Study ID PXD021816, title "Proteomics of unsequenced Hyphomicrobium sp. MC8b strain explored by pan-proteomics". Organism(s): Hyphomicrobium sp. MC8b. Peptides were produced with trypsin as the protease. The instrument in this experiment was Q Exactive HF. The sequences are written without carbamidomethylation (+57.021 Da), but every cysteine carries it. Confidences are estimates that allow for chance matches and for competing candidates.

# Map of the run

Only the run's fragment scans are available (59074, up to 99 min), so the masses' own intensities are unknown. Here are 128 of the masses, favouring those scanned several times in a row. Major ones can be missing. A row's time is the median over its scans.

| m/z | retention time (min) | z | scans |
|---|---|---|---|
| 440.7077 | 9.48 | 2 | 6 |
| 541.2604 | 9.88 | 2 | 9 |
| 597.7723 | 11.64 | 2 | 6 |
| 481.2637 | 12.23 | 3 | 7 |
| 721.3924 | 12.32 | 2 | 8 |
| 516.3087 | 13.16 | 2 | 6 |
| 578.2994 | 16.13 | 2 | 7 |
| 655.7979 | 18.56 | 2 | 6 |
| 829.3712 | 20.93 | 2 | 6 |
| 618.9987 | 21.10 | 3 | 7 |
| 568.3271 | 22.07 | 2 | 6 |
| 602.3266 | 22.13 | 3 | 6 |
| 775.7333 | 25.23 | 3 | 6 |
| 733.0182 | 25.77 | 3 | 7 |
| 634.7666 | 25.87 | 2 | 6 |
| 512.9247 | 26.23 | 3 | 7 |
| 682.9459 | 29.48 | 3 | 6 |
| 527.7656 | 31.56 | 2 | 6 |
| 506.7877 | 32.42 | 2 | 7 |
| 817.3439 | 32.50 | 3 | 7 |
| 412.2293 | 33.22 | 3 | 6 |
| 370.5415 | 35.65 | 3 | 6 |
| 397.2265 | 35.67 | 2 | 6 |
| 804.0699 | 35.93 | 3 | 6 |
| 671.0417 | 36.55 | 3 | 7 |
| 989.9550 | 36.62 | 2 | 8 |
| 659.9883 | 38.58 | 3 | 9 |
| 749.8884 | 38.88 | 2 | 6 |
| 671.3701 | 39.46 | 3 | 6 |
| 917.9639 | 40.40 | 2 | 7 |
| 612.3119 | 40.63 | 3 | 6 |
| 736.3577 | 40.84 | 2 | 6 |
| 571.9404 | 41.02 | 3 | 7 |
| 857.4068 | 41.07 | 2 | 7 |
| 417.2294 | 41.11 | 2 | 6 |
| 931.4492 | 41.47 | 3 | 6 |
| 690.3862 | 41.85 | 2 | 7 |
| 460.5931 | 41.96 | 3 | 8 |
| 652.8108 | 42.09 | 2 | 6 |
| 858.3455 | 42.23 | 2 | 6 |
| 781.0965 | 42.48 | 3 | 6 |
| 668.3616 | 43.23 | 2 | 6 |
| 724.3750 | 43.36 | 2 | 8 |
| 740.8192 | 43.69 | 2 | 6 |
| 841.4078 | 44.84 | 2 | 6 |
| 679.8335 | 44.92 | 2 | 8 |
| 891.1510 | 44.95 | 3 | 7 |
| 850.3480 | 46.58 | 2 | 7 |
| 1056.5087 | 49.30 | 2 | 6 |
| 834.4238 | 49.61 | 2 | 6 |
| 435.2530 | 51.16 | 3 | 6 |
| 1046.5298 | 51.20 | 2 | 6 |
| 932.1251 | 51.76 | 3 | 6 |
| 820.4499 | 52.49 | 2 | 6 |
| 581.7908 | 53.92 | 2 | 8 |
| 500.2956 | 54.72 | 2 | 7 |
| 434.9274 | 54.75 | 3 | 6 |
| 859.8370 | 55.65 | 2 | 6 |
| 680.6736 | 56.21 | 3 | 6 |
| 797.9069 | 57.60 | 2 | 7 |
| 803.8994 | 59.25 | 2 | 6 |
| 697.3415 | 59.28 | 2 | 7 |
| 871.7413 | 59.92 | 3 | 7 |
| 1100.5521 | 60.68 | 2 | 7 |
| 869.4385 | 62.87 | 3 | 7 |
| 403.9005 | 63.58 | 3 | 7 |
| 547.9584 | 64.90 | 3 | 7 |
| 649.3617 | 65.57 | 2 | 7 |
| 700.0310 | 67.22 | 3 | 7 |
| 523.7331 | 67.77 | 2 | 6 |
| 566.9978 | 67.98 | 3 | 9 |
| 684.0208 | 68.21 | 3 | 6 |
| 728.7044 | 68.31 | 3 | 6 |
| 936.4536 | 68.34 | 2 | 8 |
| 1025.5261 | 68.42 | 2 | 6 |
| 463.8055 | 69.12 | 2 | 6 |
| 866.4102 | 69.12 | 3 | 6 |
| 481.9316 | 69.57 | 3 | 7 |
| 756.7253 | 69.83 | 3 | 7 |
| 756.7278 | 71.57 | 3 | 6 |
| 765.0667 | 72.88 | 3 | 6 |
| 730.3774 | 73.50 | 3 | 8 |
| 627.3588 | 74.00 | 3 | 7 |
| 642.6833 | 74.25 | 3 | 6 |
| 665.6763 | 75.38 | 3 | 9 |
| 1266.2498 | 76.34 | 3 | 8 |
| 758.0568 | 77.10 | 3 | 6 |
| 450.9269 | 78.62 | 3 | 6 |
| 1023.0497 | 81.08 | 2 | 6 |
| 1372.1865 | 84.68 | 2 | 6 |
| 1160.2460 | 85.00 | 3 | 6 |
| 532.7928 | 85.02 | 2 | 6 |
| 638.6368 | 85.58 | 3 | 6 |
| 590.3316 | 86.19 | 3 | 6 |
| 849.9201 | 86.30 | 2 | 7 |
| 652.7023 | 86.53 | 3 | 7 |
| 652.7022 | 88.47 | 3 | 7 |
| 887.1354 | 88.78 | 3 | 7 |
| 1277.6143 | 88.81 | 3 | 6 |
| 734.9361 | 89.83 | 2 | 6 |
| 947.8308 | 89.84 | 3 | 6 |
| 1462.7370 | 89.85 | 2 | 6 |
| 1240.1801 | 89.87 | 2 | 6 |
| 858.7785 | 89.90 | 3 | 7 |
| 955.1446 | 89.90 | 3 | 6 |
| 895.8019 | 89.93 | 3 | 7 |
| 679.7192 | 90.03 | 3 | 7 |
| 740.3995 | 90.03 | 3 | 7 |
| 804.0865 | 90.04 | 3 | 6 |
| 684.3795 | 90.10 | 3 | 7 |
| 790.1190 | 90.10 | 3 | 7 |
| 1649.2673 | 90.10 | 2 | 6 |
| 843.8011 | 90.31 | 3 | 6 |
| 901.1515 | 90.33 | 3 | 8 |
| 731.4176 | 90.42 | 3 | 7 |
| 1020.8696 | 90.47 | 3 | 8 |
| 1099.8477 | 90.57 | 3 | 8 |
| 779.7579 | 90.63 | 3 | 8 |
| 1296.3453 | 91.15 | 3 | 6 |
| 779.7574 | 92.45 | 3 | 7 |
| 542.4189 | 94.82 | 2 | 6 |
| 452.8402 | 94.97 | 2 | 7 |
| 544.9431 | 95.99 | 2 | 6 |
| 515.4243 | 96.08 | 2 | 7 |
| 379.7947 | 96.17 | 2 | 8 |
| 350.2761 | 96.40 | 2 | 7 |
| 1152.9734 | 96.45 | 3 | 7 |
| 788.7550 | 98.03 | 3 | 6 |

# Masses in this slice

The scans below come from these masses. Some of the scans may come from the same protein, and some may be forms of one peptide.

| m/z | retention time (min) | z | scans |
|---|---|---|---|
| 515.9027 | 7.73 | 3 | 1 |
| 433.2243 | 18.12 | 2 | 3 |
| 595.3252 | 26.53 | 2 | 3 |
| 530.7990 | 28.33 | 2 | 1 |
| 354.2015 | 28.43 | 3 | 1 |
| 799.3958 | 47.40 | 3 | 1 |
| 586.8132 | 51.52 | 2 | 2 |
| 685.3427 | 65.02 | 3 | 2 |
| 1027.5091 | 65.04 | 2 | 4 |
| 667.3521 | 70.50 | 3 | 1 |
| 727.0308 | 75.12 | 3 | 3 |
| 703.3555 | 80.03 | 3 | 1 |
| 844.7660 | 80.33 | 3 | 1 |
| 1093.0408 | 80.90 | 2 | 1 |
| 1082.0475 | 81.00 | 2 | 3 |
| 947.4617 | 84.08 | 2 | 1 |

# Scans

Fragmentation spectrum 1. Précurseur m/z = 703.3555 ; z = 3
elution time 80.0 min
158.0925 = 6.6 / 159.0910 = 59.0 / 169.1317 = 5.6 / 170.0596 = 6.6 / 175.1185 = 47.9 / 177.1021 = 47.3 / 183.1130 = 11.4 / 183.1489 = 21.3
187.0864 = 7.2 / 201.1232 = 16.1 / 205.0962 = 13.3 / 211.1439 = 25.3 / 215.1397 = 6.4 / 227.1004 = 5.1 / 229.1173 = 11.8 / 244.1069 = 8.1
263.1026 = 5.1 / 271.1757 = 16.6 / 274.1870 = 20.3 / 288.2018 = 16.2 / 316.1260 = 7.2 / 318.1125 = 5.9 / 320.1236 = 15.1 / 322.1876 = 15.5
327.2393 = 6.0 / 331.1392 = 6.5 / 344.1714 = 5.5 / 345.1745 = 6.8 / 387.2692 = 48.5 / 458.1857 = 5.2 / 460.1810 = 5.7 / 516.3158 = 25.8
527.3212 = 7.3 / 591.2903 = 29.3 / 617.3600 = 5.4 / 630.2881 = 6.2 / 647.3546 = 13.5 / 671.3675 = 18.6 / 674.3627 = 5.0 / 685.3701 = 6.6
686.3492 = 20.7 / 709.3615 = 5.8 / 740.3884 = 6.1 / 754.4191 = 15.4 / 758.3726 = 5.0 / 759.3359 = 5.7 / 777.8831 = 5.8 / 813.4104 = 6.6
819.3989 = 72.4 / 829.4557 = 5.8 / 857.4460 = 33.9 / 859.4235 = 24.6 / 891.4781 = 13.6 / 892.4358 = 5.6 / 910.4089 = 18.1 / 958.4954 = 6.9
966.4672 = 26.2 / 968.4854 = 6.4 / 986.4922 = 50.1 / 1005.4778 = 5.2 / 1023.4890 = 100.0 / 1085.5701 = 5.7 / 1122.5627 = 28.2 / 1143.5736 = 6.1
Matched peaks: y2 +RL = 288.20 | y3 +V = 387.27 | y4 +E = 516.32 | y5 +M = 647.35 | y7 +DG = 819.40 | y8 +F = 966.47 | y9 +G = 1023.49 | y10 +V = 1122.56 | b7 = 671.37 | b8 +W = 857.45 | b9 +E = 986.49 | b10 +V = 1085.57 | y2-NH3 = 271.18 | y9-H2O = 1005.48 | b2-NH3 = 183.11 | b9-H2O = 968.49 | a8 = 829.46 | a9 = 958.50 | int(GF-CO) = 177.10 | int(EV-CO) = 201.12 | int(GF) = 205.10 | int(EV) = 229.12 | int(GW) = 244.11 | int(FD) = 263.10 | int(WE) = 316.13 | int(GME) = 318.11 | int(GFD) = 320.12 | imm(W) = 159.09
Hits:
1. KAVE[Methyl]TAGWEVGFDGMEVRL (0.75)
2. K[Methyl]AVETAGWEVGFDGMEVRL (0.10)

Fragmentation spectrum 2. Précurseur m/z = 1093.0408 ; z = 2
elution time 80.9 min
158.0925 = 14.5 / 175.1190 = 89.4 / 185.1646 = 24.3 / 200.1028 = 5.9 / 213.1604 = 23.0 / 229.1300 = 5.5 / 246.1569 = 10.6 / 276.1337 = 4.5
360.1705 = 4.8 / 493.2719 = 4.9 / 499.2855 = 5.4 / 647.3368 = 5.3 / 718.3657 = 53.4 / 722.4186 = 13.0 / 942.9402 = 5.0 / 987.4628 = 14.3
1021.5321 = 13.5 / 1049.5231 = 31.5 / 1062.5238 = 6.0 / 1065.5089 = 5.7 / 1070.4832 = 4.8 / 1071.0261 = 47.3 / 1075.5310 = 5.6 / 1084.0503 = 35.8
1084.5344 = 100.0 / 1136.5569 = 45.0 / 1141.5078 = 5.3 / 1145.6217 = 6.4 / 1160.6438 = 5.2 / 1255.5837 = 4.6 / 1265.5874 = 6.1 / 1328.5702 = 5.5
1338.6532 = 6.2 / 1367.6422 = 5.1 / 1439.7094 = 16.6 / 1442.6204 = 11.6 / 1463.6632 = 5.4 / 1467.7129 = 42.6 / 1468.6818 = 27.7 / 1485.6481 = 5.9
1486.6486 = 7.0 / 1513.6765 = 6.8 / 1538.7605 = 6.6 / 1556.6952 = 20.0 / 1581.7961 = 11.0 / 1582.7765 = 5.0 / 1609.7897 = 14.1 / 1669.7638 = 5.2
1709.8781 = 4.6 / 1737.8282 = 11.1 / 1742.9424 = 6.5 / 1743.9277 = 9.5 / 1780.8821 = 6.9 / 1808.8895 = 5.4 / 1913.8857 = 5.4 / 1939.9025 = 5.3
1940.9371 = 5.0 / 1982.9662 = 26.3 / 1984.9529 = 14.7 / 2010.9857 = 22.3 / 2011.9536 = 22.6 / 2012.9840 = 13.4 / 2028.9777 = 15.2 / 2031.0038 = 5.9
Matched peaks: y1 +R = 175.12 | y2 +A = 246.16 | y6 = 647.34 | y7 +A = 718.37 | y10 +AFE = 1065.51 | y11 +A = 1136.56 | b2 +IV = 213.16 | b5 +ANT = 499.29 | b10 = 1049.52 | b13 +AAF = 1338.65 | b14 +E = 1467.71 | b15 +A = 1538.76 | b16 +A = 1609.79 | b17 +Q = 1737.83 | b18 +A = 1808.89 | b19 +M = 1939.90 | b20 +A = 2010.99 | y1-NH3 = 158.09 | y2-NH3 = 229.13 | y3-NH3 = 360.17 | y14-NH3 = 1485.65 | y15-NH3 = 1556.70 | y16-NH3 = 1669.76 | y18-NH3++ = 942.94 | a2 = 185.16 | a10 = 1021.53 | a14 = 1439.71 | a16 = 1581.80 | a18 = 1780.88 | a20 = 1982.97 | parent-H2O++ = 1084.05 | parent-NH3++ = 1084.53 | int(AQ) = 200.10 | y14-NH3 M+1 = 1486.65
Hits:
1. IVANTLANTEAAFEAAQAMAR, carrying a sodium ion in place of a proton (+21.982 Da) at an undetermined site (0.90)
Protein: Phasin domain-containing protein (SAMN04488557_3323, A0A1I7NSX7, Hyphomicrobium facile)

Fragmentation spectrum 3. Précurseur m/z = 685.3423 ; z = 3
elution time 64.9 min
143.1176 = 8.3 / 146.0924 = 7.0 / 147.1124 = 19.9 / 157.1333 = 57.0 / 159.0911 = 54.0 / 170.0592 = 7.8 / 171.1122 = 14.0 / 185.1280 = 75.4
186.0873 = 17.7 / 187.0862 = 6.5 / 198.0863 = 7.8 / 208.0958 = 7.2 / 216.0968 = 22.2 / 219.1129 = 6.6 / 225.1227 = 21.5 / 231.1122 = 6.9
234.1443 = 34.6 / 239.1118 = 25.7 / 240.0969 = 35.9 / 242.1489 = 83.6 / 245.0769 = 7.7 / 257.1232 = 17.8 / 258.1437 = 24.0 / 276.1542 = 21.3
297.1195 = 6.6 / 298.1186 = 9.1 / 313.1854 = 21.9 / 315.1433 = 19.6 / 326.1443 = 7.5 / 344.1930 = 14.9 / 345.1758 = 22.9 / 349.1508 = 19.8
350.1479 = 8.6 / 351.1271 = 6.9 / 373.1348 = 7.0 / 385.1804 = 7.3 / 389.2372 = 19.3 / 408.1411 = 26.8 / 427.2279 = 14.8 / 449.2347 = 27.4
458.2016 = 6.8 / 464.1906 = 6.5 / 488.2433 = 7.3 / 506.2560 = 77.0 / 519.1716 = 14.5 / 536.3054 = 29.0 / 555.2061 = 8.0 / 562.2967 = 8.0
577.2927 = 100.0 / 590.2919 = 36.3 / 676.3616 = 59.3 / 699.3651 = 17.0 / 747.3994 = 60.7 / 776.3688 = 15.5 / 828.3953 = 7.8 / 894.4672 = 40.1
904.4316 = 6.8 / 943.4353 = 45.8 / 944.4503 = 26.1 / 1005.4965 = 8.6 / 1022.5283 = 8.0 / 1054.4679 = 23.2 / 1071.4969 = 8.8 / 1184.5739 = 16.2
Matched peaks: y1 +K = 147.11 | y2 +S = 234.14 | y4 +SQ = 449.23 | y4++ = 225.12 | y5 +G = 506.26 | y6 +A = 577.29 | y7 +V = 676.36 | y8 +A = 747.40 | y9 +F = 894.47 | y10 +Q = 1022.53 | b2 +LQ = 242.15 | b3 +A = 313.19 | b4 +N = 427.23 | b5 +Y = 590.29 | b6 +W = 776.37 | b7 +Q = 904.43 | y3-H2O = 344.19 | y3-NH3 = 345.18 | y5-H2O = 488.24 | y10-NH3 = 1005.50 | a5 = 562.30 | int(AV-CO) = 143.12 | int(AV) = 171.11 | int(AN) = 186.09 | int(SQ-H2O) = 198.09 | int(SQ) = 216.10 | int(FA) = 219.11 | int(QQ) = 257.12 | int(WQ) = 315.14 | int(ANY) = 349.15 | int(YW) = 350.15 | int(QQQ) = 385.18 | int(NYW) = 464.19 | imm(W) = 159.09
Hits:
1. LQANYWQQQFAVAGSQSK (0.99)
Protein: Phasin domain-containing protein (SAMN04488557_3323, A0A1I7NSX7, Hyphomicrobium facile)
Probably mixed in: IALQDEYFIEK, charge 2, m/z 684.86; its peaks: b2 = 185.13 | y2 = 276.15 | y3 = 389.24 | y4 = 536.31 | y5 = 699.37 | y7 = 943.44 | y8 = 1071.50 | y9 = 1184.57

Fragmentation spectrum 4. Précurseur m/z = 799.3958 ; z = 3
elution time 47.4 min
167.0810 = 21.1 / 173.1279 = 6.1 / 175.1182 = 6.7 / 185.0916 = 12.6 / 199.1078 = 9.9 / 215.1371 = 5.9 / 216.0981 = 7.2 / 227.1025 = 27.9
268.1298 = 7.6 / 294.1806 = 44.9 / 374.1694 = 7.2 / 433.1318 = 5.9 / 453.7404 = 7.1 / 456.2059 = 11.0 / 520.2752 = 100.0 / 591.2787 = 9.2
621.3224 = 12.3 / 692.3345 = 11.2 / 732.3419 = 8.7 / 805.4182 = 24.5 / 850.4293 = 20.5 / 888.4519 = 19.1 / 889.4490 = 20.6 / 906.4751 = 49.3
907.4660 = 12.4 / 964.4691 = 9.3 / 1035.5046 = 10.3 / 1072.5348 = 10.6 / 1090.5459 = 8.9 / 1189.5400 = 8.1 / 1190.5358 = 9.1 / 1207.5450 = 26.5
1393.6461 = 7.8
Matched peaks: no assignments
Hits: unidentified

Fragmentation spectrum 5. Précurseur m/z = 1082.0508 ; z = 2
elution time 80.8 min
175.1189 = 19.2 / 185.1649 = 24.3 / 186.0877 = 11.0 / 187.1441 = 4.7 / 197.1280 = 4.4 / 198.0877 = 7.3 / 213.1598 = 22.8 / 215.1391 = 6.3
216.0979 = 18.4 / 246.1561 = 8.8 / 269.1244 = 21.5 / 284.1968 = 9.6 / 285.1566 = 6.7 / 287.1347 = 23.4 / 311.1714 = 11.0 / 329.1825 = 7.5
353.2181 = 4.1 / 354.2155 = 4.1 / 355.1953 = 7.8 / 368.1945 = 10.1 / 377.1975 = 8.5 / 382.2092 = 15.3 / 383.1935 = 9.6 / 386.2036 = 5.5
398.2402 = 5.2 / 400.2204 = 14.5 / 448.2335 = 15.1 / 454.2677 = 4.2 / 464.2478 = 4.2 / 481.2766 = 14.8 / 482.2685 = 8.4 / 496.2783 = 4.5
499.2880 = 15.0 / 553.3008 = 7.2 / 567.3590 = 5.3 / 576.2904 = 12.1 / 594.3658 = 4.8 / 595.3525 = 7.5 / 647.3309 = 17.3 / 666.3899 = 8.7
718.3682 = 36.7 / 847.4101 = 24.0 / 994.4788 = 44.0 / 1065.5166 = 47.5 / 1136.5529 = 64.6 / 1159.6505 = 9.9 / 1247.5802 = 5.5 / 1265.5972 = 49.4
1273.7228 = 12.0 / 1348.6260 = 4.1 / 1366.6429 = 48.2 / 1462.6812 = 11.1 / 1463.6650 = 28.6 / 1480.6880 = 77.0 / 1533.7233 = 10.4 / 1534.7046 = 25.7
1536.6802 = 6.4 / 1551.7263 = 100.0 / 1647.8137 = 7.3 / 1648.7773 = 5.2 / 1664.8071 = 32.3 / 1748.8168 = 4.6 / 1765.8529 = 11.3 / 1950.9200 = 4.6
Compared with scan 2, the neutral mass is about 21.98 Da lighter. The peaks in common include that scan's b2, b5, y1, y2, y6, y7, y10 and y11.
Matched peaks: y1 +R = 175.12 | y2 +A = 246.16 | y3 +M = 377.20 | y4 +A = 448.23 | y5 +Q = 576.29 | y6 +A = 647.33 | y7 +A = 718.37 | y8 +E = 847.41 | y9 +F = 994.48 | y10 +A = 1065.52 | y11 +A = 1136.55 | y12 +E = 1265.60 | y13 +T = 1366.64 | y14 +N = 1480.69 | y15 +A = 1551.73 | y16 +L = 1664.81 | y17 +T = 1765.85 | y19 +AN = 1950.92 | b2 +IV = 213.16 | b3 +A = 284.20 | b4 +N = 398.24 | b5 +T = 499.29 | y12-H2O = 1247.58 | y13-H2O = 1348.63 | y14-H2O = 1462.68 | y14-NH3 = 1463.67 | y15-H2O = 1533.72 | y15-NH3 = 1534.70 | y17-NH3 = 1748.82 | b5-H2O = 481.28 | b6-H2O = 594.37 | a2 = 185.16 | int(AN) = 186.09 | int(TL-CO) = 187.14 | int(TL-H2O) = 197.13 | int(NT-H2O) = 198.09 | int(TL) = 215.14 | int(NT) = 216.10 | int(ANT-H2O) = 269.12 | int(VAN) = 285.16 | int(ANT) = 287.13 | int(NTL-H2O) = 311.17 | int(NTL) = 329.18 | int(VANT) = 386.20 | int(ANTL) = 400.22
Hits:
1. IVANTLANTEAAFEAAQAMAR (0.99)
Protein: Phasin domain-containing protein (SAMN04488557_3323, A0A1I7NSX7, Hyphomicrobium facile)

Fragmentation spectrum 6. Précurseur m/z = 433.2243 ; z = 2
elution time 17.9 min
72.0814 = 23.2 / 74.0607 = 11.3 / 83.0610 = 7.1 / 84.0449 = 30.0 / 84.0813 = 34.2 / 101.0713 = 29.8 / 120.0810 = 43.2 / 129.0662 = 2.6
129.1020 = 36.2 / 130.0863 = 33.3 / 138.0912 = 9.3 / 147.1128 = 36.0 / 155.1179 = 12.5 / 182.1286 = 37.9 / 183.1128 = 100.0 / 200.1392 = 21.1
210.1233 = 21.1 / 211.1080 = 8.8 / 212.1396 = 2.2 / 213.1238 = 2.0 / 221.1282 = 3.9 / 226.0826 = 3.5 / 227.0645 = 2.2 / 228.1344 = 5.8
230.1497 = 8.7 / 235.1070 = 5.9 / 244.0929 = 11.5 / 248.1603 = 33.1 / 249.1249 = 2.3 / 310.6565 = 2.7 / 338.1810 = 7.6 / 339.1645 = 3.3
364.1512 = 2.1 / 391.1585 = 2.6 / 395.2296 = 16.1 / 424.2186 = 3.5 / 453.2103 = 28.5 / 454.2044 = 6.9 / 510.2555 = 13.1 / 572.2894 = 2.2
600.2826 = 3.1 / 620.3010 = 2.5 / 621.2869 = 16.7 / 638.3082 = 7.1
Matched peaks: y1 +K = 147.11 | y2 +T = 248.16 | y3 +F = 395.23 | y4 +D = 510.26 | y5 +Q = 638.31 | b2 +QV = 228.13 | y1-H2O = 129.10 | y1-NH3 = 130.09 | y2-H2O = 230.15 | y5-H2O = 620.30 | y5-NH3 = 621.29 | y5-H2O++ = 310.66 | b2-H2O = 210.12 | b2-NH3 = 211.11 | b3-H2O = 338.18 | b3-NH3 = 339.16 | b4-H2O = 453.21 | b5-H2O = 600.28 | a1 = 101.07 | a2 = 200.14 | parent-H2O++ = 424.22 | int(FT-CO) = 221.13 | int(QD) = 244.09 | int(FT) = 249.12 | int(DFT) = 364.15 | int(QDF) = 391.16 | imm(V) = 72.08 | imm(T) = 74.06 | imm(Q-NH3) = 84.04 | imm(K-NH3) = 84.08 | imm(F) = 120.08
Hits:
1. QVQDFTK (0.99)
Protein: Phasin domain-containing protein (SAMN04488557_3323, A0A1I7NSX7, Hyphomicrobium facile)

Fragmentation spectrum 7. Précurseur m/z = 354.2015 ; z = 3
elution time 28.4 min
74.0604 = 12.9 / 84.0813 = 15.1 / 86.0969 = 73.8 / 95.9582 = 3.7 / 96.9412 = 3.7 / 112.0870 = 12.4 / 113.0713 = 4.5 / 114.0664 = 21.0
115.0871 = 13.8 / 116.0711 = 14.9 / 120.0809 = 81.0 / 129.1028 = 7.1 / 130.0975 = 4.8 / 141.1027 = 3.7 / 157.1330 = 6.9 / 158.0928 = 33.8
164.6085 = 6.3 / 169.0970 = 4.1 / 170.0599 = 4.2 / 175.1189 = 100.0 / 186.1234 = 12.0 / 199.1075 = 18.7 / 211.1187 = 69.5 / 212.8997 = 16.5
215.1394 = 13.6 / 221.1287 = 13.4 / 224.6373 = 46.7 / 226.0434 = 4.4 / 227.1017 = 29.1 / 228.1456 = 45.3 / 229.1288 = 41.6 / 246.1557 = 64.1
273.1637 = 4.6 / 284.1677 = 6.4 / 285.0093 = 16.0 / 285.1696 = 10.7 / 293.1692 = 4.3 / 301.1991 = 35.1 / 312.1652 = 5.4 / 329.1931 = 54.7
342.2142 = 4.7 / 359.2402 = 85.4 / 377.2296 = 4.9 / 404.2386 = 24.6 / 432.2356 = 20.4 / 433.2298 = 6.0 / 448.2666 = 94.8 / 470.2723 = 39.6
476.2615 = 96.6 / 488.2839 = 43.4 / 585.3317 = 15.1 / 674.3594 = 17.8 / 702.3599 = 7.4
Matched peaks: y1 +R = 175.12 | y2 +A = 246.16 | y3 +I = 359.24 | y4 +E = 488.28 | y5 +P = 585.33 | y5++ = 293.17 | b2 +AR = 228.15 | b3 +T = 329.19 | b4 +F = 476.26 | b6 +PE = 702.36 | y1-NH3 = 158.09 | y2-NH3 = 229.13 | y3-NH3 = 342.21 | y4-H2O = 470.27 | y5-H2O++ = 284.17 | b2-NH3 = 211.12 | b3-NH3 = 312.17 | a3 = 301.20 | a4 = 448.27 | a6 = 674.36 | int(PE-CO) = 199.11 | int(PE) = 227.10 | imm(T) = 74.06 | imm(L/I) = 86.10 | imm(R-NH3) = 112.09 | imm(F) = 120.08
Hits:
1. ARTFPEIAR (0.99)
Protein: Phasin domain-containing protein (SAMN04488557_3323, A0A1I7NSX7, Hyphomicrobium facile)

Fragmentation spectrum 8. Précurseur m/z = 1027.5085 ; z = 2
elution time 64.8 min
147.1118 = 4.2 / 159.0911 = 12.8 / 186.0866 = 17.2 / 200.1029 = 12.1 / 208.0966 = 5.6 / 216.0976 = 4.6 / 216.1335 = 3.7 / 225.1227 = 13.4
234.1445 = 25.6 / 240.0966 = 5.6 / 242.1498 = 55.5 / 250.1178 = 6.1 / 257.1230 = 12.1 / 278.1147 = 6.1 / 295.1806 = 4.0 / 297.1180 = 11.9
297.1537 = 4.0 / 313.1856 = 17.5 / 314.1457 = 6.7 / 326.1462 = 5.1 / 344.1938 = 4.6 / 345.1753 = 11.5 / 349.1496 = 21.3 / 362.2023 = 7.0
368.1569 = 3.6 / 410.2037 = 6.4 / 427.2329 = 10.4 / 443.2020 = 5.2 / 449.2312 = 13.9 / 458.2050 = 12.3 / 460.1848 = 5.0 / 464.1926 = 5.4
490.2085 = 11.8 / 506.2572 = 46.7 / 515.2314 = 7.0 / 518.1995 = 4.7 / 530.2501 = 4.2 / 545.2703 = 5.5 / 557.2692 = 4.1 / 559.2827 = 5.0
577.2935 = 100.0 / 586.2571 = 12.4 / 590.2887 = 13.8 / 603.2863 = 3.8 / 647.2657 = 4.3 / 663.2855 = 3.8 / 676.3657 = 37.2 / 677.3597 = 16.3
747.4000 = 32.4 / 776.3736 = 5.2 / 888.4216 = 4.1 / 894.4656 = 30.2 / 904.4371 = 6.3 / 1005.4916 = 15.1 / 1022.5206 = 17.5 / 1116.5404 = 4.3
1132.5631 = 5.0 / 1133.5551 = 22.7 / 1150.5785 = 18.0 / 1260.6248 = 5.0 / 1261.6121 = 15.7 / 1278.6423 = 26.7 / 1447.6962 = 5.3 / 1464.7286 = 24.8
The same neutral mass as scan 3, at another charge and at about the same time. Recurring here: that scan's y2, y4, y5, y6, y7, y8, y9 and y10.
Matched peaks: y1 +K = 147.11 | y2 +S = 234.14 | y3 +Q = 362.20 | y4 +S = 449.23 | y5 +G = 506.26 | y6 +A = 577.29 | y7 +V = 676.37 | y8 +A = 747.40 | y9 +F = 894.47 | y10 +Q = 1022.52 | y11 +Q = 1150.58 | y12 +Q = 1278.64 | y13 +W = 1464.73 | b2 +LQ = 242.15 | b3 +A = 313.19 | b4 +N = 427.23 | b5 +Y = 590.29 | b6 +W = 776.37 | b7 +Q = 904.44 | y2-H2O = 216.13 | y3-H2O = 344.19 | y3-NH3 = 345.18 | y6-H2O = 559.28 | y10-NH3 = 1005.49 | y11-H2O = 1132.56 | y11-NH3 = 1133.56 | y12-H2O = 1260.62 | y12-NH3 = 1261.61 | y13-NH3 = 1447.70 | b2-NH3 = 225.12 | b3-H2O = 295.18 | b4-NH3 = 410.20 | int(AN) = 186.09 | int(QA) = 200.10 | int(SQ) = 216.10 | int(NY-CO) = 250.12 | int(QQ) = 257.12 | int(NY) = 278.11 | int(QAN) = 314.15 | int(ANY) = 349.15 | int(WQQ) = 443.20 | int(NYW) = 464.19 | imm(W) = 159.09
Hits:
1. LQANYWQQQFAVAGSQSK (0.99)
Protein: Phasin domain-containing protein (SAMN04488557_3323, A0A1I7NSX7, Hyphomicrobium facile)

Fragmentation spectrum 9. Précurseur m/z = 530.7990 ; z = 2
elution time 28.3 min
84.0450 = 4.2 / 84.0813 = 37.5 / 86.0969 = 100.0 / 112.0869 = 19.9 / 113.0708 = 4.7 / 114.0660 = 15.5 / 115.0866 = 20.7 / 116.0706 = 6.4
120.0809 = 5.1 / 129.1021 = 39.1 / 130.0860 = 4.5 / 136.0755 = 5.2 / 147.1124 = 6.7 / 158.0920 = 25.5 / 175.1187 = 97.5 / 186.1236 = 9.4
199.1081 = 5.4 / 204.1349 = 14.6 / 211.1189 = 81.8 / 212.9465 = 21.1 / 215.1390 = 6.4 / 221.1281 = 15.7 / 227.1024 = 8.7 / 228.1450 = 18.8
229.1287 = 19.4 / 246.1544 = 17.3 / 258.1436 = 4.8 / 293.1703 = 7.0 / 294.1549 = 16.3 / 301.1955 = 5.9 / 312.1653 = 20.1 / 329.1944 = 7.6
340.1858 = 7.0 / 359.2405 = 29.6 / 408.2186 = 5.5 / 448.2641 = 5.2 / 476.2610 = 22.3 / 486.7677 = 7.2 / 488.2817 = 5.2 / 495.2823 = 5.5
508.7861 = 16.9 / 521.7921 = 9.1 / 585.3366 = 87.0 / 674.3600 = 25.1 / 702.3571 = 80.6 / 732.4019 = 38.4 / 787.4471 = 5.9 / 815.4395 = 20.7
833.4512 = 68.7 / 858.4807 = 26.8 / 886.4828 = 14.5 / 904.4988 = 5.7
The same neutral mass as scan 7, at another charge and at about the same time. Recurring here: scan 7's b4, b6, y1, y2, y3, y4, y5 and y5++.
Matched peaks: y1 +R = 175.12 | y2 +A = 246.15 | y3 +I = 359.24 | y4 +E = 488.28 | y5 +P = 585.34 | y5++ = 293.17 | y6 +F = 732.40 | y7 +T = 833.45 | y8++ +R = 495.28 | b2 +AR = 228.15 | b3 +T = 329.19 | b4 +F = 476.26 | b6 +PE = 702.36 | b7 +I = 815.44 | b7++ = 408.22 | b8 +A = 886.48 | y1-NH3 = 158.09 | y2-NH3 = 229.13 | y8-NH3++ = 486.77 | b2-NH3 = 211.12 | b3-NH3 = 312.17 | a3 = 301.20 | a4 = 448.26 | a6 = 674.36 | a7 = 787.45 | a8 = 858.48 | parent-H2O++ = 521.79 | int(PE-CO) = 199.11 | int(PE) = 227.10 | int(PEI) = 340.19 | imm(E-H2O) = 84.05 | imm(L/I) = 86.10 | imm(R-NH3) = 112.09 | imm(F) = 120.08
Hits:
1. ARTFPEIAR (0.99)
Protein: Phasin domain-containing protein (SAMN04488557_3323, A0A1I7NSX7, Hyphomicrobium facile)

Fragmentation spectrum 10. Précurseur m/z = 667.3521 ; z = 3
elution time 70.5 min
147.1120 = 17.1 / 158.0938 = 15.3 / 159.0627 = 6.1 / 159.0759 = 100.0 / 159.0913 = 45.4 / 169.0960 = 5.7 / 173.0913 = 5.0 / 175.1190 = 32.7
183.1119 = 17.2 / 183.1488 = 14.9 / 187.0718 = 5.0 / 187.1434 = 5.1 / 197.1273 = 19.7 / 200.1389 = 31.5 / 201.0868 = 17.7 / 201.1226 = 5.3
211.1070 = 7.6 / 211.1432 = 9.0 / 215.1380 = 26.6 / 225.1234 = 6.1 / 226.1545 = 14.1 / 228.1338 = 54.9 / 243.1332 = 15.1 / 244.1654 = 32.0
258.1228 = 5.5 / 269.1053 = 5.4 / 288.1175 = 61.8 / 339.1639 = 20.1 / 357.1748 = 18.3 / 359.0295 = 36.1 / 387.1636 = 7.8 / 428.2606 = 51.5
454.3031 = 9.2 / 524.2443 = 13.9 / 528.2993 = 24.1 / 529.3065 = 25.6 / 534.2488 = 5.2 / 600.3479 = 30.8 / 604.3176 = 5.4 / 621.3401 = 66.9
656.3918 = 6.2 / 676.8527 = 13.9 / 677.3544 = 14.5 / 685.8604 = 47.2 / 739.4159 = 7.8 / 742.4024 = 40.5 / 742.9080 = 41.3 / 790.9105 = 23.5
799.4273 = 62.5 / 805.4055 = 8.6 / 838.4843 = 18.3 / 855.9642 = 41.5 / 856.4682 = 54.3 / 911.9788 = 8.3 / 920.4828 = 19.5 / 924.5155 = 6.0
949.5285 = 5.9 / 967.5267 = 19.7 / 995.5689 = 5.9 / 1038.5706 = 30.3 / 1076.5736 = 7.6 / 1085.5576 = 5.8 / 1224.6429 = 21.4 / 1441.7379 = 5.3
Matched peaks: y1 +R = 175.12 | y5 = 529.31 | y6 +A = 600.35 | y8++ +VR = 428.26 | y10++ +AE = 528.30 | y11++ +W = 621.34 | y12++ +E = 685.86 | y13++ +L = 742.40 | y14++ +N = 799.43 | y15++ +L = 855.96 | y16++ +E = 920.48 | b2 +SA = 159.08 | b3 +E = 288.12 | y1-NH3 = 158.09 | y7-NH3 = 739.42 | y8-NH3 = 838.48 | y9-NH3 = 967.53 | y10-NH3 = 1038.57 | y11-NH3 = 1224.64 | y12-H2O++ = 676.85 | y12-NH3++ = 677.35 | y14-NH3++ = 790.91 | y16-NH3++ = 911.98 | int(AP) = 169.10 | int(AE-CO) = 173.09 | int(IS-H2O) = 183.11 | int(PI-CO) = 183.15 | int(LN-CO) = 200.14 | int(AE) = 201.09 | int(IS) = 201.12 | int(PI) = 211.14 | int(EL-CO) = 215.14 | int(EL-H2O) = 225.12 | int(LN) = 228.13 | int(EL) = 243.13 | int(WA) = 258.12 | int(ELN-H2O) = 339.16 | int(ELN) = 357.17 | int(EWA) = 387.16 | imm(W) = 159.09 | y13++ M+1 = 742.91 | y15++ M+1 = 856.47
Hits:
1. SAELNLEWAEVRAPISGR with an M+2 precursor (0.99)

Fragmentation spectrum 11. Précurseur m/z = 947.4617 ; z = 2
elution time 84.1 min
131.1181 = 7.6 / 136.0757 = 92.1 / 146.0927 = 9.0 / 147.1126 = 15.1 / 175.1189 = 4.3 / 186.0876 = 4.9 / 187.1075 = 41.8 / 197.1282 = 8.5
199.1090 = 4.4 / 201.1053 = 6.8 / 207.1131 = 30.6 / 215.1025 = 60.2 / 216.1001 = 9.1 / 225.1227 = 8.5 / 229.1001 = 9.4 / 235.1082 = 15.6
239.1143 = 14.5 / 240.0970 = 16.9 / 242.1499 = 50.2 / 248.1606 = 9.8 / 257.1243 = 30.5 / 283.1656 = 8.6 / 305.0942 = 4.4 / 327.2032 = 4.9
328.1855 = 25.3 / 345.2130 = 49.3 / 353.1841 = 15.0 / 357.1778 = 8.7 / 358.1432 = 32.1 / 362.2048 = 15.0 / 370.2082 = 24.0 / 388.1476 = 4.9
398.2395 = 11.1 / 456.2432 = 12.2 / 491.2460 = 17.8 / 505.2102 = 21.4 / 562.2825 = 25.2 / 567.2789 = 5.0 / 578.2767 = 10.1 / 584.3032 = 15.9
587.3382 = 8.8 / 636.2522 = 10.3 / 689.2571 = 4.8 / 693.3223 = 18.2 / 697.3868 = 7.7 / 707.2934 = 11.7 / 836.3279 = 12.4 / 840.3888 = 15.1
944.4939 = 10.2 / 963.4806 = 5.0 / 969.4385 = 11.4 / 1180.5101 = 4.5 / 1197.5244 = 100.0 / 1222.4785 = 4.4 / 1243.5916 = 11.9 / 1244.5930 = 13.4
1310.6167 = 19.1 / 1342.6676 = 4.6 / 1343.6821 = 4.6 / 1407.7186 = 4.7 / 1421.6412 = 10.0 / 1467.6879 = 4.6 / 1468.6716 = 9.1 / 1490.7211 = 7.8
Matched peaks: y1 +K = 147.11 | y3 +SQ = 362.20 | y4 +E = 491.25 | y5 +A = 562.28 | y6 +M = 693.32 | y7 +F = 840.39 | y8 +E = 969.44 | y10 +PM = 1197.52 | y11 +L = 1310.62 | b2 +DV = 215.10 | b3 +L = 328.19 | b4 +Q = 456.24 | b5 +Q = 584.30 | b6 +L = 697.39 | y10-NH3 = 1180.51 | y12-NH3 = 1421.64 | b5-NH3 = 567.28 | a2 = 187.11 | int(PME) = 358.14 | int(LQQ) = 370.21 | int(PMEF) = 505.21 | int(PMEFM) = 636.25 | int(PMEFMA) = 707.29
Hits:
1. DVLQQLPMEFMAESQK (0.99)
Protein: Iron-regulated ABC transporter membrane component SufB (SAMN04488557_0942, A0A1I7N0G8, Hyphomicrobium facile)

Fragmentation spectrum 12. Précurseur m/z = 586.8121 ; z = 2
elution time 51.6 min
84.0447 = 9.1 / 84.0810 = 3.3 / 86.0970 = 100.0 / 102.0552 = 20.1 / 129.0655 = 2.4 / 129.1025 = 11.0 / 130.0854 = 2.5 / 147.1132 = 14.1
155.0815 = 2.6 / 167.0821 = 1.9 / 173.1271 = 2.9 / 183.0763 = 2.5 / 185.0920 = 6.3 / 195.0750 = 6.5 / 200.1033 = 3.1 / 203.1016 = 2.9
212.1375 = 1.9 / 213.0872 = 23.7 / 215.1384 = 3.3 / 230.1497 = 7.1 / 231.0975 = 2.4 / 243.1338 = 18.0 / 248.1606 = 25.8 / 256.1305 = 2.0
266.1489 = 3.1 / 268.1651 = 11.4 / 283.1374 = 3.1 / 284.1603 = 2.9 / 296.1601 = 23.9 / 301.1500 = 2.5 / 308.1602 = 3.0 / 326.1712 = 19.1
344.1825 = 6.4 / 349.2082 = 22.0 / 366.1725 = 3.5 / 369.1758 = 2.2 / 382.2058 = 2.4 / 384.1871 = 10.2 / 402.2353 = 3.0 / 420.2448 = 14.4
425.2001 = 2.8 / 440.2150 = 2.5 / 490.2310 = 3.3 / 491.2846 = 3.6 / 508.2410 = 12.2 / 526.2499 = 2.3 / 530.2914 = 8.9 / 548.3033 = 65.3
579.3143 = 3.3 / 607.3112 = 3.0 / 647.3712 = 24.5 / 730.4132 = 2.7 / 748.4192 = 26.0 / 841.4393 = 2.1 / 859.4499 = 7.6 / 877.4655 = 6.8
Matched peaks: y1 +K = 147.11 | y2 +T = 248.16 | y3 +T = 349.21 | y4 +A = 420.24 | y5 +A = 491.28 | y6 +G = 548.30 | y7 +V = 647.37 | y8 +T = 748.42 | y9 +E = 877.47 | b2 +[Gln->pyro-Glu]-QA = 183.08 | b3 +L = 296.16 | b4 +E = 425.20 | b5 +T = 526.25 | y1-H2O = 129.10 | y1-NH3 = 130.09 | y2-H2O = 230.15 | y4-H2O = 402.24 | y6-H2O = 530.29 | y8-H2O = 730.41 | y9-H2O = 859.45 | b5-H2O = 508.24 | b6-H2O = 607.31 | a1 = 84.04 | a2 = 155.08 | a3 = 268.17 | int(GA) = 129.07 | int(TT-H2O) = 185.09 | int(GAA) = 200.10 | int(TT) = 203.10 | int(ET-H2O) = 213.09 | int(LE-CO) = 215.14 | int(ET) = 231.10 | int(LE) = 243.13 | int(GAAT) = 301.15 | int(LET-H2O) = 326.17 | int(LET) = 344.18 | imm(K-NH3) = 84.08 | imm(L/I) = 86.10 | imm(E) = 102.06
Hits:
1. [Gln->pyro-Glu]-QALETVGAATTK (0.99)
Protein: a variant or close relative of Phasin domain-containing protein (SAMN04488557_3323, A0A1I7NSX7, Hyphomicrobium facile)

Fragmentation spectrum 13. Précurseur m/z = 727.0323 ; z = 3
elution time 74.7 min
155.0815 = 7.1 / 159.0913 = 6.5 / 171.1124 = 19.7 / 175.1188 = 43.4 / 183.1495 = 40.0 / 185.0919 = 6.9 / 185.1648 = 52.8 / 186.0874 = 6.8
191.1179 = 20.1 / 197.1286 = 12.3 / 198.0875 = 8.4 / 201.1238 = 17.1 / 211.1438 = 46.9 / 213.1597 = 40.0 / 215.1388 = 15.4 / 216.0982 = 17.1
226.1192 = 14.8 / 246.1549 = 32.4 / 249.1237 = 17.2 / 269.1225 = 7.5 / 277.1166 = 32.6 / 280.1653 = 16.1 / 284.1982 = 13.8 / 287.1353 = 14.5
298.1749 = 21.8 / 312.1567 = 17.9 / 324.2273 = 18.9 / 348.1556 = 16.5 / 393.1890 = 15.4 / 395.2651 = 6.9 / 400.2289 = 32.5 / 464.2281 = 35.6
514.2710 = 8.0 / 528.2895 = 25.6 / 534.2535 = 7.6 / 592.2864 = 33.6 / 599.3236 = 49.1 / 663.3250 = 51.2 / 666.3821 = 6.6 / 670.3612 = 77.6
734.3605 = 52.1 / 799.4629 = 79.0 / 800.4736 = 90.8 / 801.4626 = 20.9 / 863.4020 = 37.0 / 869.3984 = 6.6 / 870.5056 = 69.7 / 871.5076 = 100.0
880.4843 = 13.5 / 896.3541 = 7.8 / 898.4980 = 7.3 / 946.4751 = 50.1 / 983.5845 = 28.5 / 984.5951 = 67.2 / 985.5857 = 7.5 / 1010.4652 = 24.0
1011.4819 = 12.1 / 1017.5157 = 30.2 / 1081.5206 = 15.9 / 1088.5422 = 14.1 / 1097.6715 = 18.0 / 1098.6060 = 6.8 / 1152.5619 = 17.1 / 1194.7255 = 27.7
Relative to scan 5, this peptide measures about 15.99 Da heavier. Shared peaks include that scan's b2, b3, y1 and y2. Shifted by that mass: that scan's y3 to 393.19, y4 to 464.23, y5 to 592.29, y6 to 663.33, y7 to 734.36.
Matched peaks: y1 +R = 175.12 | y2 +A = 246.15 | y3 +M[Oxidation] = 393.19 | y4 +A = 464.23 | y5 +Q = 592.29 | y6 +A = 663.33 | y7 +A = 734.36 | y8 +E = 863.40 | y9 +F = 1010.47 | b2 +IV = 213.16 | b3 +A = 284.20 | b9 = 898.50 | y4-CH4SO = 400.23 | y5-CH4SO = 528.29 | y6-CH4SO = 599.32 | y7-CH4SO = 670.36 | y9-CH4SO = 946.48 | y10-CH4SO = 1017.52 | y11-CH4SO = 1088.54 | b7-NH3 = 666.38 | b9-H2O = 880.48 | a2 = 185.16 | a9 = 870.51 | int(ANT-H2O) = 269.12 | int(ANT) = 287.14 | int(AFE) = 348.16
Hits:
1. IVANTLANTEAAFEAAQAM[Oxidation]AR (0.99)
Protein: Phasin domain-containing protein (SAMN04488557_3323, A0A1I7NSX7, Hyphomicrobium facile)

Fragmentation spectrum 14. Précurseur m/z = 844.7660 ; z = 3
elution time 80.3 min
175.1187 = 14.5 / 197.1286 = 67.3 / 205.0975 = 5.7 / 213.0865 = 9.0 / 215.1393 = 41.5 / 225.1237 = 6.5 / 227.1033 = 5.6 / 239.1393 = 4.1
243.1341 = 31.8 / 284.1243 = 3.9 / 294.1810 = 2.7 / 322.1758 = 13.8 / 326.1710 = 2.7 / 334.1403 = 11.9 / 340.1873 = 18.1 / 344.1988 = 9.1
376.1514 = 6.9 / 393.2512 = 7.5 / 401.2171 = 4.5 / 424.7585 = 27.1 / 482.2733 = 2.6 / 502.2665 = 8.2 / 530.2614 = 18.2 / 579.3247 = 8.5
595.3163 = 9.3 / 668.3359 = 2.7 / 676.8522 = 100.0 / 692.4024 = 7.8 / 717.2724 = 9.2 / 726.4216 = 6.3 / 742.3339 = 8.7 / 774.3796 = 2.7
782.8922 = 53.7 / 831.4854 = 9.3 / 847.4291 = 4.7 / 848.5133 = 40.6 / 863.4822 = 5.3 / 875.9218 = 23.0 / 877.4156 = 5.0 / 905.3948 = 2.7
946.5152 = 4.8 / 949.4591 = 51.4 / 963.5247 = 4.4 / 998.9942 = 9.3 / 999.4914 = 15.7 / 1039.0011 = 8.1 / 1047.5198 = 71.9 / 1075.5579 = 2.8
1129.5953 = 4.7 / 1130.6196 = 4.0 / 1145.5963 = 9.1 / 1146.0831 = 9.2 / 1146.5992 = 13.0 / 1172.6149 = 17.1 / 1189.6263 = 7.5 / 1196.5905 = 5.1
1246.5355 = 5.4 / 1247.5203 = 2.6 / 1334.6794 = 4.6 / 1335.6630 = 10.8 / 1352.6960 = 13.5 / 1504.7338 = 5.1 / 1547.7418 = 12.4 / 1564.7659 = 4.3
Matched peaks: y1 +R = 175.12 | y4 +LQY = 579.32 | y6 +LR = 848.51 | y6++ = 424.76 | y7++ +D = 482.27 | y9 +PE = 1189.63 | y9++ = 595.32 | y10 +Y = 1352.70 | y10++ = 676.85 | y12 +PD = 1564.77 | y12++ = 782.89 | y14++ +GE = 875.92 | y15++ +F = 949.46 | y16++ +V = 998.99 | y17++ +P = 1047.52 | b2 +EL = 243.13 | b3 +P = 340.19 | y6-NH3 = 831.49 | y7-NH3 = 946.52 | y8-NH3 = 1075.56 | y9-NH3 = 1172.61 | y10-H2O = 1334.68 | y10-NH3 = 1335.66 | y10-NH3++ = 668.34 | y12-NH3 = 1547.74 | y12-NH3++ = 774.38 | y17-NH3++ = 1039.00 | b2-H2O = 225.12 | b3-H2O = 322.18 | a2 = 215.14 | int(PV) = 197.13 | int(FG) = 205.10 | int(PD) = 213.09 | int(EP) = 227.10 | int(GEP) = 284.12 | int(PVP) = 294.18 | int(FGE) = 334.14 | int(PVF) = 344.20 | int(PDY) = 376.15 | int(PVPV) = 393.25 | int(PVFG) = 401.22 | int(PVFGE) = 530.26 | int(PDYPED) = 717.27 | y16++ M+1 = 999.49
Hits:
1. ELPVPVFGEPDYPEDLRLQYR (0.99)

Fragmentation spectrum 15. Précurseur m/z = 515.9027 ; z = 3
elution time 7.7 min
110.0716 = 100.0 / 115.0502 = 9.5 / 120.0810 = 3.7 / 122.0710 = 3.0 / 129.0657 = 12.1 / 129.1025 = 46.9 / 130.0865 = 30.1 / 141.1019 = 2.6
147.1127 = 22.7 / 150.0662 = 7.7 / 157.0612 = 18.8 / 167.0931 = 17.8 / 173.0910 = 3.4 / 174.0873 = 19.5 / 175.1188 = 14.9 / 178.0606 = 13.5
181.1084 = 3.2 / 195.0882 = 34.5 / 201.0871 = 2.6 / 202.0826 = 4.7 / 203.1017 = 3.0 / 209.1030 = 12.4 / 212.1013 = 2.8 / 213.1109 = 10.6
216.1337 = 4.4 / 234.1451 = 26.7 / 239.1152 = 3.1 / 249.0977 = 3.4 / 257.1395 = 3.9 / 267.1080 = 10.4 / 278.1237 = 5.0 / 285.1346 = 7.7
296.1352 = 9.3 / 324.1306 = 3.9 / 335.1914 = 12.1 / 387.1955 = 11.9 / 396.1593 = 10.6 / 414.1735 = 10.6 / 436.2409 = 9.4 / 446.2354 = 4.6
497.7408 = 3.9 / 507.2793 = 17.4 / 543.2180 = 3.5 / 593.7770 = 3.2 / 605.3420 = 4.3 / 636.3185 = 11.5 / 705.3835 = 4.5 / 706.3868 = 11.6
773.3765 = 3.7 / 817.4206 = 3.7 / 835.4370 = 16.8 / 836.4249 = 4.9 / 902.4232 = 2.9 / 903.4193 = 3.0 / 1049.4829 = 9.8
Matched peaks: y1 +K = 147.11 | y2 +S = 234.15 | y3 +T = 335.19 | y4 +T = 436.24 | y5 +A = 507.28 | y6 +E = 636.32 | y7 +H = 773.38 | y7++ = 387.20 | y8 +E = 902.42 | y9 +F = 1049.48 | y10++ +H = 593.78 | b2 +NS = 202.08 | y1-H2O = 129.10 | y1-NH3 = 130.09 | y2-H2O = 216.13 | a2 = 174.09 | int(AT) = 173.09 | int(AH-CO) = 181.11 | int(EA) = 201.09 | int(TT) = 203.10 | int(AH) = 209.10 | int(EH-CO) = 239.12 | int(EH-H2O) = 249.10 | int(HF-CO) = 257.14 | int(EH) = 267.11 | int(SAH-H2O) = 278.12 | int(HF) = 285.13 | int(SAH) = 296.14 | int(FEHE) = 543.22 | imm(H) = 110.07 | imm(F) = 120.08 | y8 M+1 = 903.42
Hits:
1. NSSAHFEHEATTSK (0.99)
Protein: Iron-regulated ABC transporter membrane component SufB (SAMN04488557_0942, A0A1I7N0G8, Hyphomicrobium facile)

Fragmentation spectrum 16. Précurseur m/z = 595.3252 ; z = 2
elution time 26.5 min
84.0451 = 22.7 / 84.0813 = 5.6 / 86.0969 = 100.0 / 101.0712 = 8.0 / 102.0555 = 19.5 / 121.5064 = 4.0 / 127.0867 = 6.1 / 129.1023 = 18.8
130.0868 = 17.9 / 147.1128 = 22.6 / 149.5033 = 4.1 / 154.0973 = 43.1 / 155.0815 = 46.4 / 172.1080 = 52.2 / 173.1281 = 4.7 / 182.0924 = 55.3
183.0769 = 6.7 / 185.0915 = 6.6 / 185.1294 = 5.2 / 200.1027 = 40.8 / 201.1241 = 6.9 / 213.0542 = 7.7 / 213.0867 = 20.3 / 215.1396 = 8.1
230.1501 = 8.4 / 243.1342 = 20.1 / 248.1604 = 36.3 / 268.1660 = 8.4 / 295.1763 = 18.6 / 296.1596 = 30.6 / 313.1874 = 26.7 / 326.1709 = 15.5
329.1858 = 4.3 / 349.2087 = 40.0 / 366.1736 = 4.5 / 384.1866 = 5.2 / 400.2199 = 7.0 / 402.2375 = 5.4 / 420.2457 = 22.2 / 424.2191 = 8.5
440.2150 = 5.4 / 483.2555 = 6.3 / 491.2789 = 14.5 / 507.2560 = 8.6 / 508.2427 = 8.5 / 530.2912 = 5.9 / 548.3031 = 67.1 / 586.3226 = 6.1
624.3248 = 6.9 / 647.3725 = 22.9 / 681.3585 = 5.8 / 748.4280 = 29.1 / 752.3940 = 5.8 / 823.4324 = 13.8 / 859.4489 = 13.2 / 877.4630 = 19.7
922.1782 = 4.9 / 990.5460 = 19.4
Relative to scan 12, this peptide measures about 17.03 Da heavier. Shared peaks include scan 12's y1, y2, y3, y4, y5, y6, y7 and y9. Shifted by that mass: scan 12's b2 to 200.10, b3 to 313.19.
Matched peaks: y1 +K = 147.11 | y2 +T = 248.16 | y3 +T = 349.21 | y4 +A = 420.25 | y5 +A = 491.28 | y6 +G = 548.30 | y7 +V = 647.37 | y9 +ET = 877.46 | y10 +L = 990.55 | b2 +QA = 200.10 | b3 +L = 313.19 | y1-H2O = 129.10 | y1-NH3 = 130.09 | y2-H2O = 230.15 | y4-H2O = 402.24 | y6-H2O = 530.29 | y9-H2O = 859.45 | b2-H2O = 182.09 | b2-NH3 = 183.08 | b3-H2O = 295.18 | b3-NH3 = 296.16 | b4-H2O = 424.22 | b7-H2O = 681.36 | b8-H2O = 752.39 | b9-H2O = 823.43 | a1 = 101.07 | a2 = 172.11 | parent-H2O++ = 586.32 | int(TV-CO) = 173.13 | int(AL) = 185.13 | int(TV) = 201.12 | int(LE-CO) = 215.14 | int(LE) = 243.13 | imm(E-H2O) = 84.05 | imm(K-NH3) = 84.08 | imm(L/I) = 86.10 | imm(E) = 102.06
Hits:
1. QALETVGAATTK (0.99)
Protein: a variant or close relative of Phasin domain-containing protein (SAMN04488557_3323, A0A1I7NSX7, Hyphomicrobium facile)

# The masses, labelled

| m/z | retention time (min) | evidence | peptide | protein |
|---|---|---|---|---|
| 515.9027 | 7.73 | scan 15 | NSSAHFEHEATTSK | Iron-regulated ABC transporter membrane component SufB (A0A1I7N0G8) |
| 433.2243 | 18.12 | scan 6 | QVQDFTK | Phasin domain-containing protein (A0A1I7NSX7) |
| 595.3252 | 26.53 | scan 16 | QALETVGAATTK | a variant or close relative of Phasin domain-containing protein (A0A1I7NSX7) |
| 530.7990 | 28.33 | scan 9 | ARTFPEIAR | Phasin domain-containing protein (A0A1I7NSX7) |
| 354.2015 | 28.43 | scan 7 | ARTFPEIAR | Phasin domain-containing protein (A0A1I7NSX7) |
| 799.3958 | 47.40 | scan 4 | no label | - |
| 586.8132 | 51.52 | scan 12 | [Gln->pyro-Glu]-QALETVGAATTK | a variant or close relative of Phasin domain-containing protein (A0A1I7NSX7) |
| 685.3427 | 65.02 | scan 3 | LQANYWQQQFAVAGSQSK | Phasin domain-containing protein (A0A1I7NSX7) |
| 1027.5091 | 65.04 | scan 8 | LQANYWQQQFAVAGSQSK | Phasin domain-containing protein (A0A1I7NSX7) |
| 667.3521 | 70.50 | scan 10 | SAELNLEWAEVRAPISGR with an M+2 precursor | - |
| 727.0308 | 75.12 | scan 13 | IVANTLANTEAAFEAAQAM[Oxidation]AR | Phasin domain-containing protein (A0A1I7NSX7) |
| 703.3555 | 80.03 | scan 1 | KAVE[Methyl]TAGWEVGFDGMEVRL (site uncertain) | - |
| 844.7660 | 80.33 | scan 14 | ELPVPVFGEPDYPEDLRLQYR | - |
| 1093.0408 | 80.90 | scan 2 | IVANTLANTEAAFEAAQAMAR with a sodium ion in place of a proton (+21.982 Da) (unlocalised) | Phasin domain-containing protein (A0A1I7NSX7) |
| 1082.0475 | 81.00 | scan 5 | IVANTLANTEAAFEAAQAMAR | Phasin domain-containing protein (A0A1I7NSX7) |
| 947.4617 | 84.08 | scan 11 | DVLQQLPMEFMAESQK | Iron-regulated ABC transporter membrane component SufB (A0A1I7N0G8) |

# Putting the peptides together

- Scans 2, 3, 5, 6, 7, 8, 9, 12, 13 and 16: 5 peptides of Phasin domain-containing protein (SAMN04488557_3323, A0A1I7NSX7, Hyphomicrobium facile) or of its close relatives.
- Scans 11 and 15: 2 peptides of Iron-regulated ABC transporter membrane component SufB (SAMN04488557_0942, A0A1I7N0G8, Hyphomicrobium facile). These scans cover residues 420-433 and 463-478 of its 489 residues.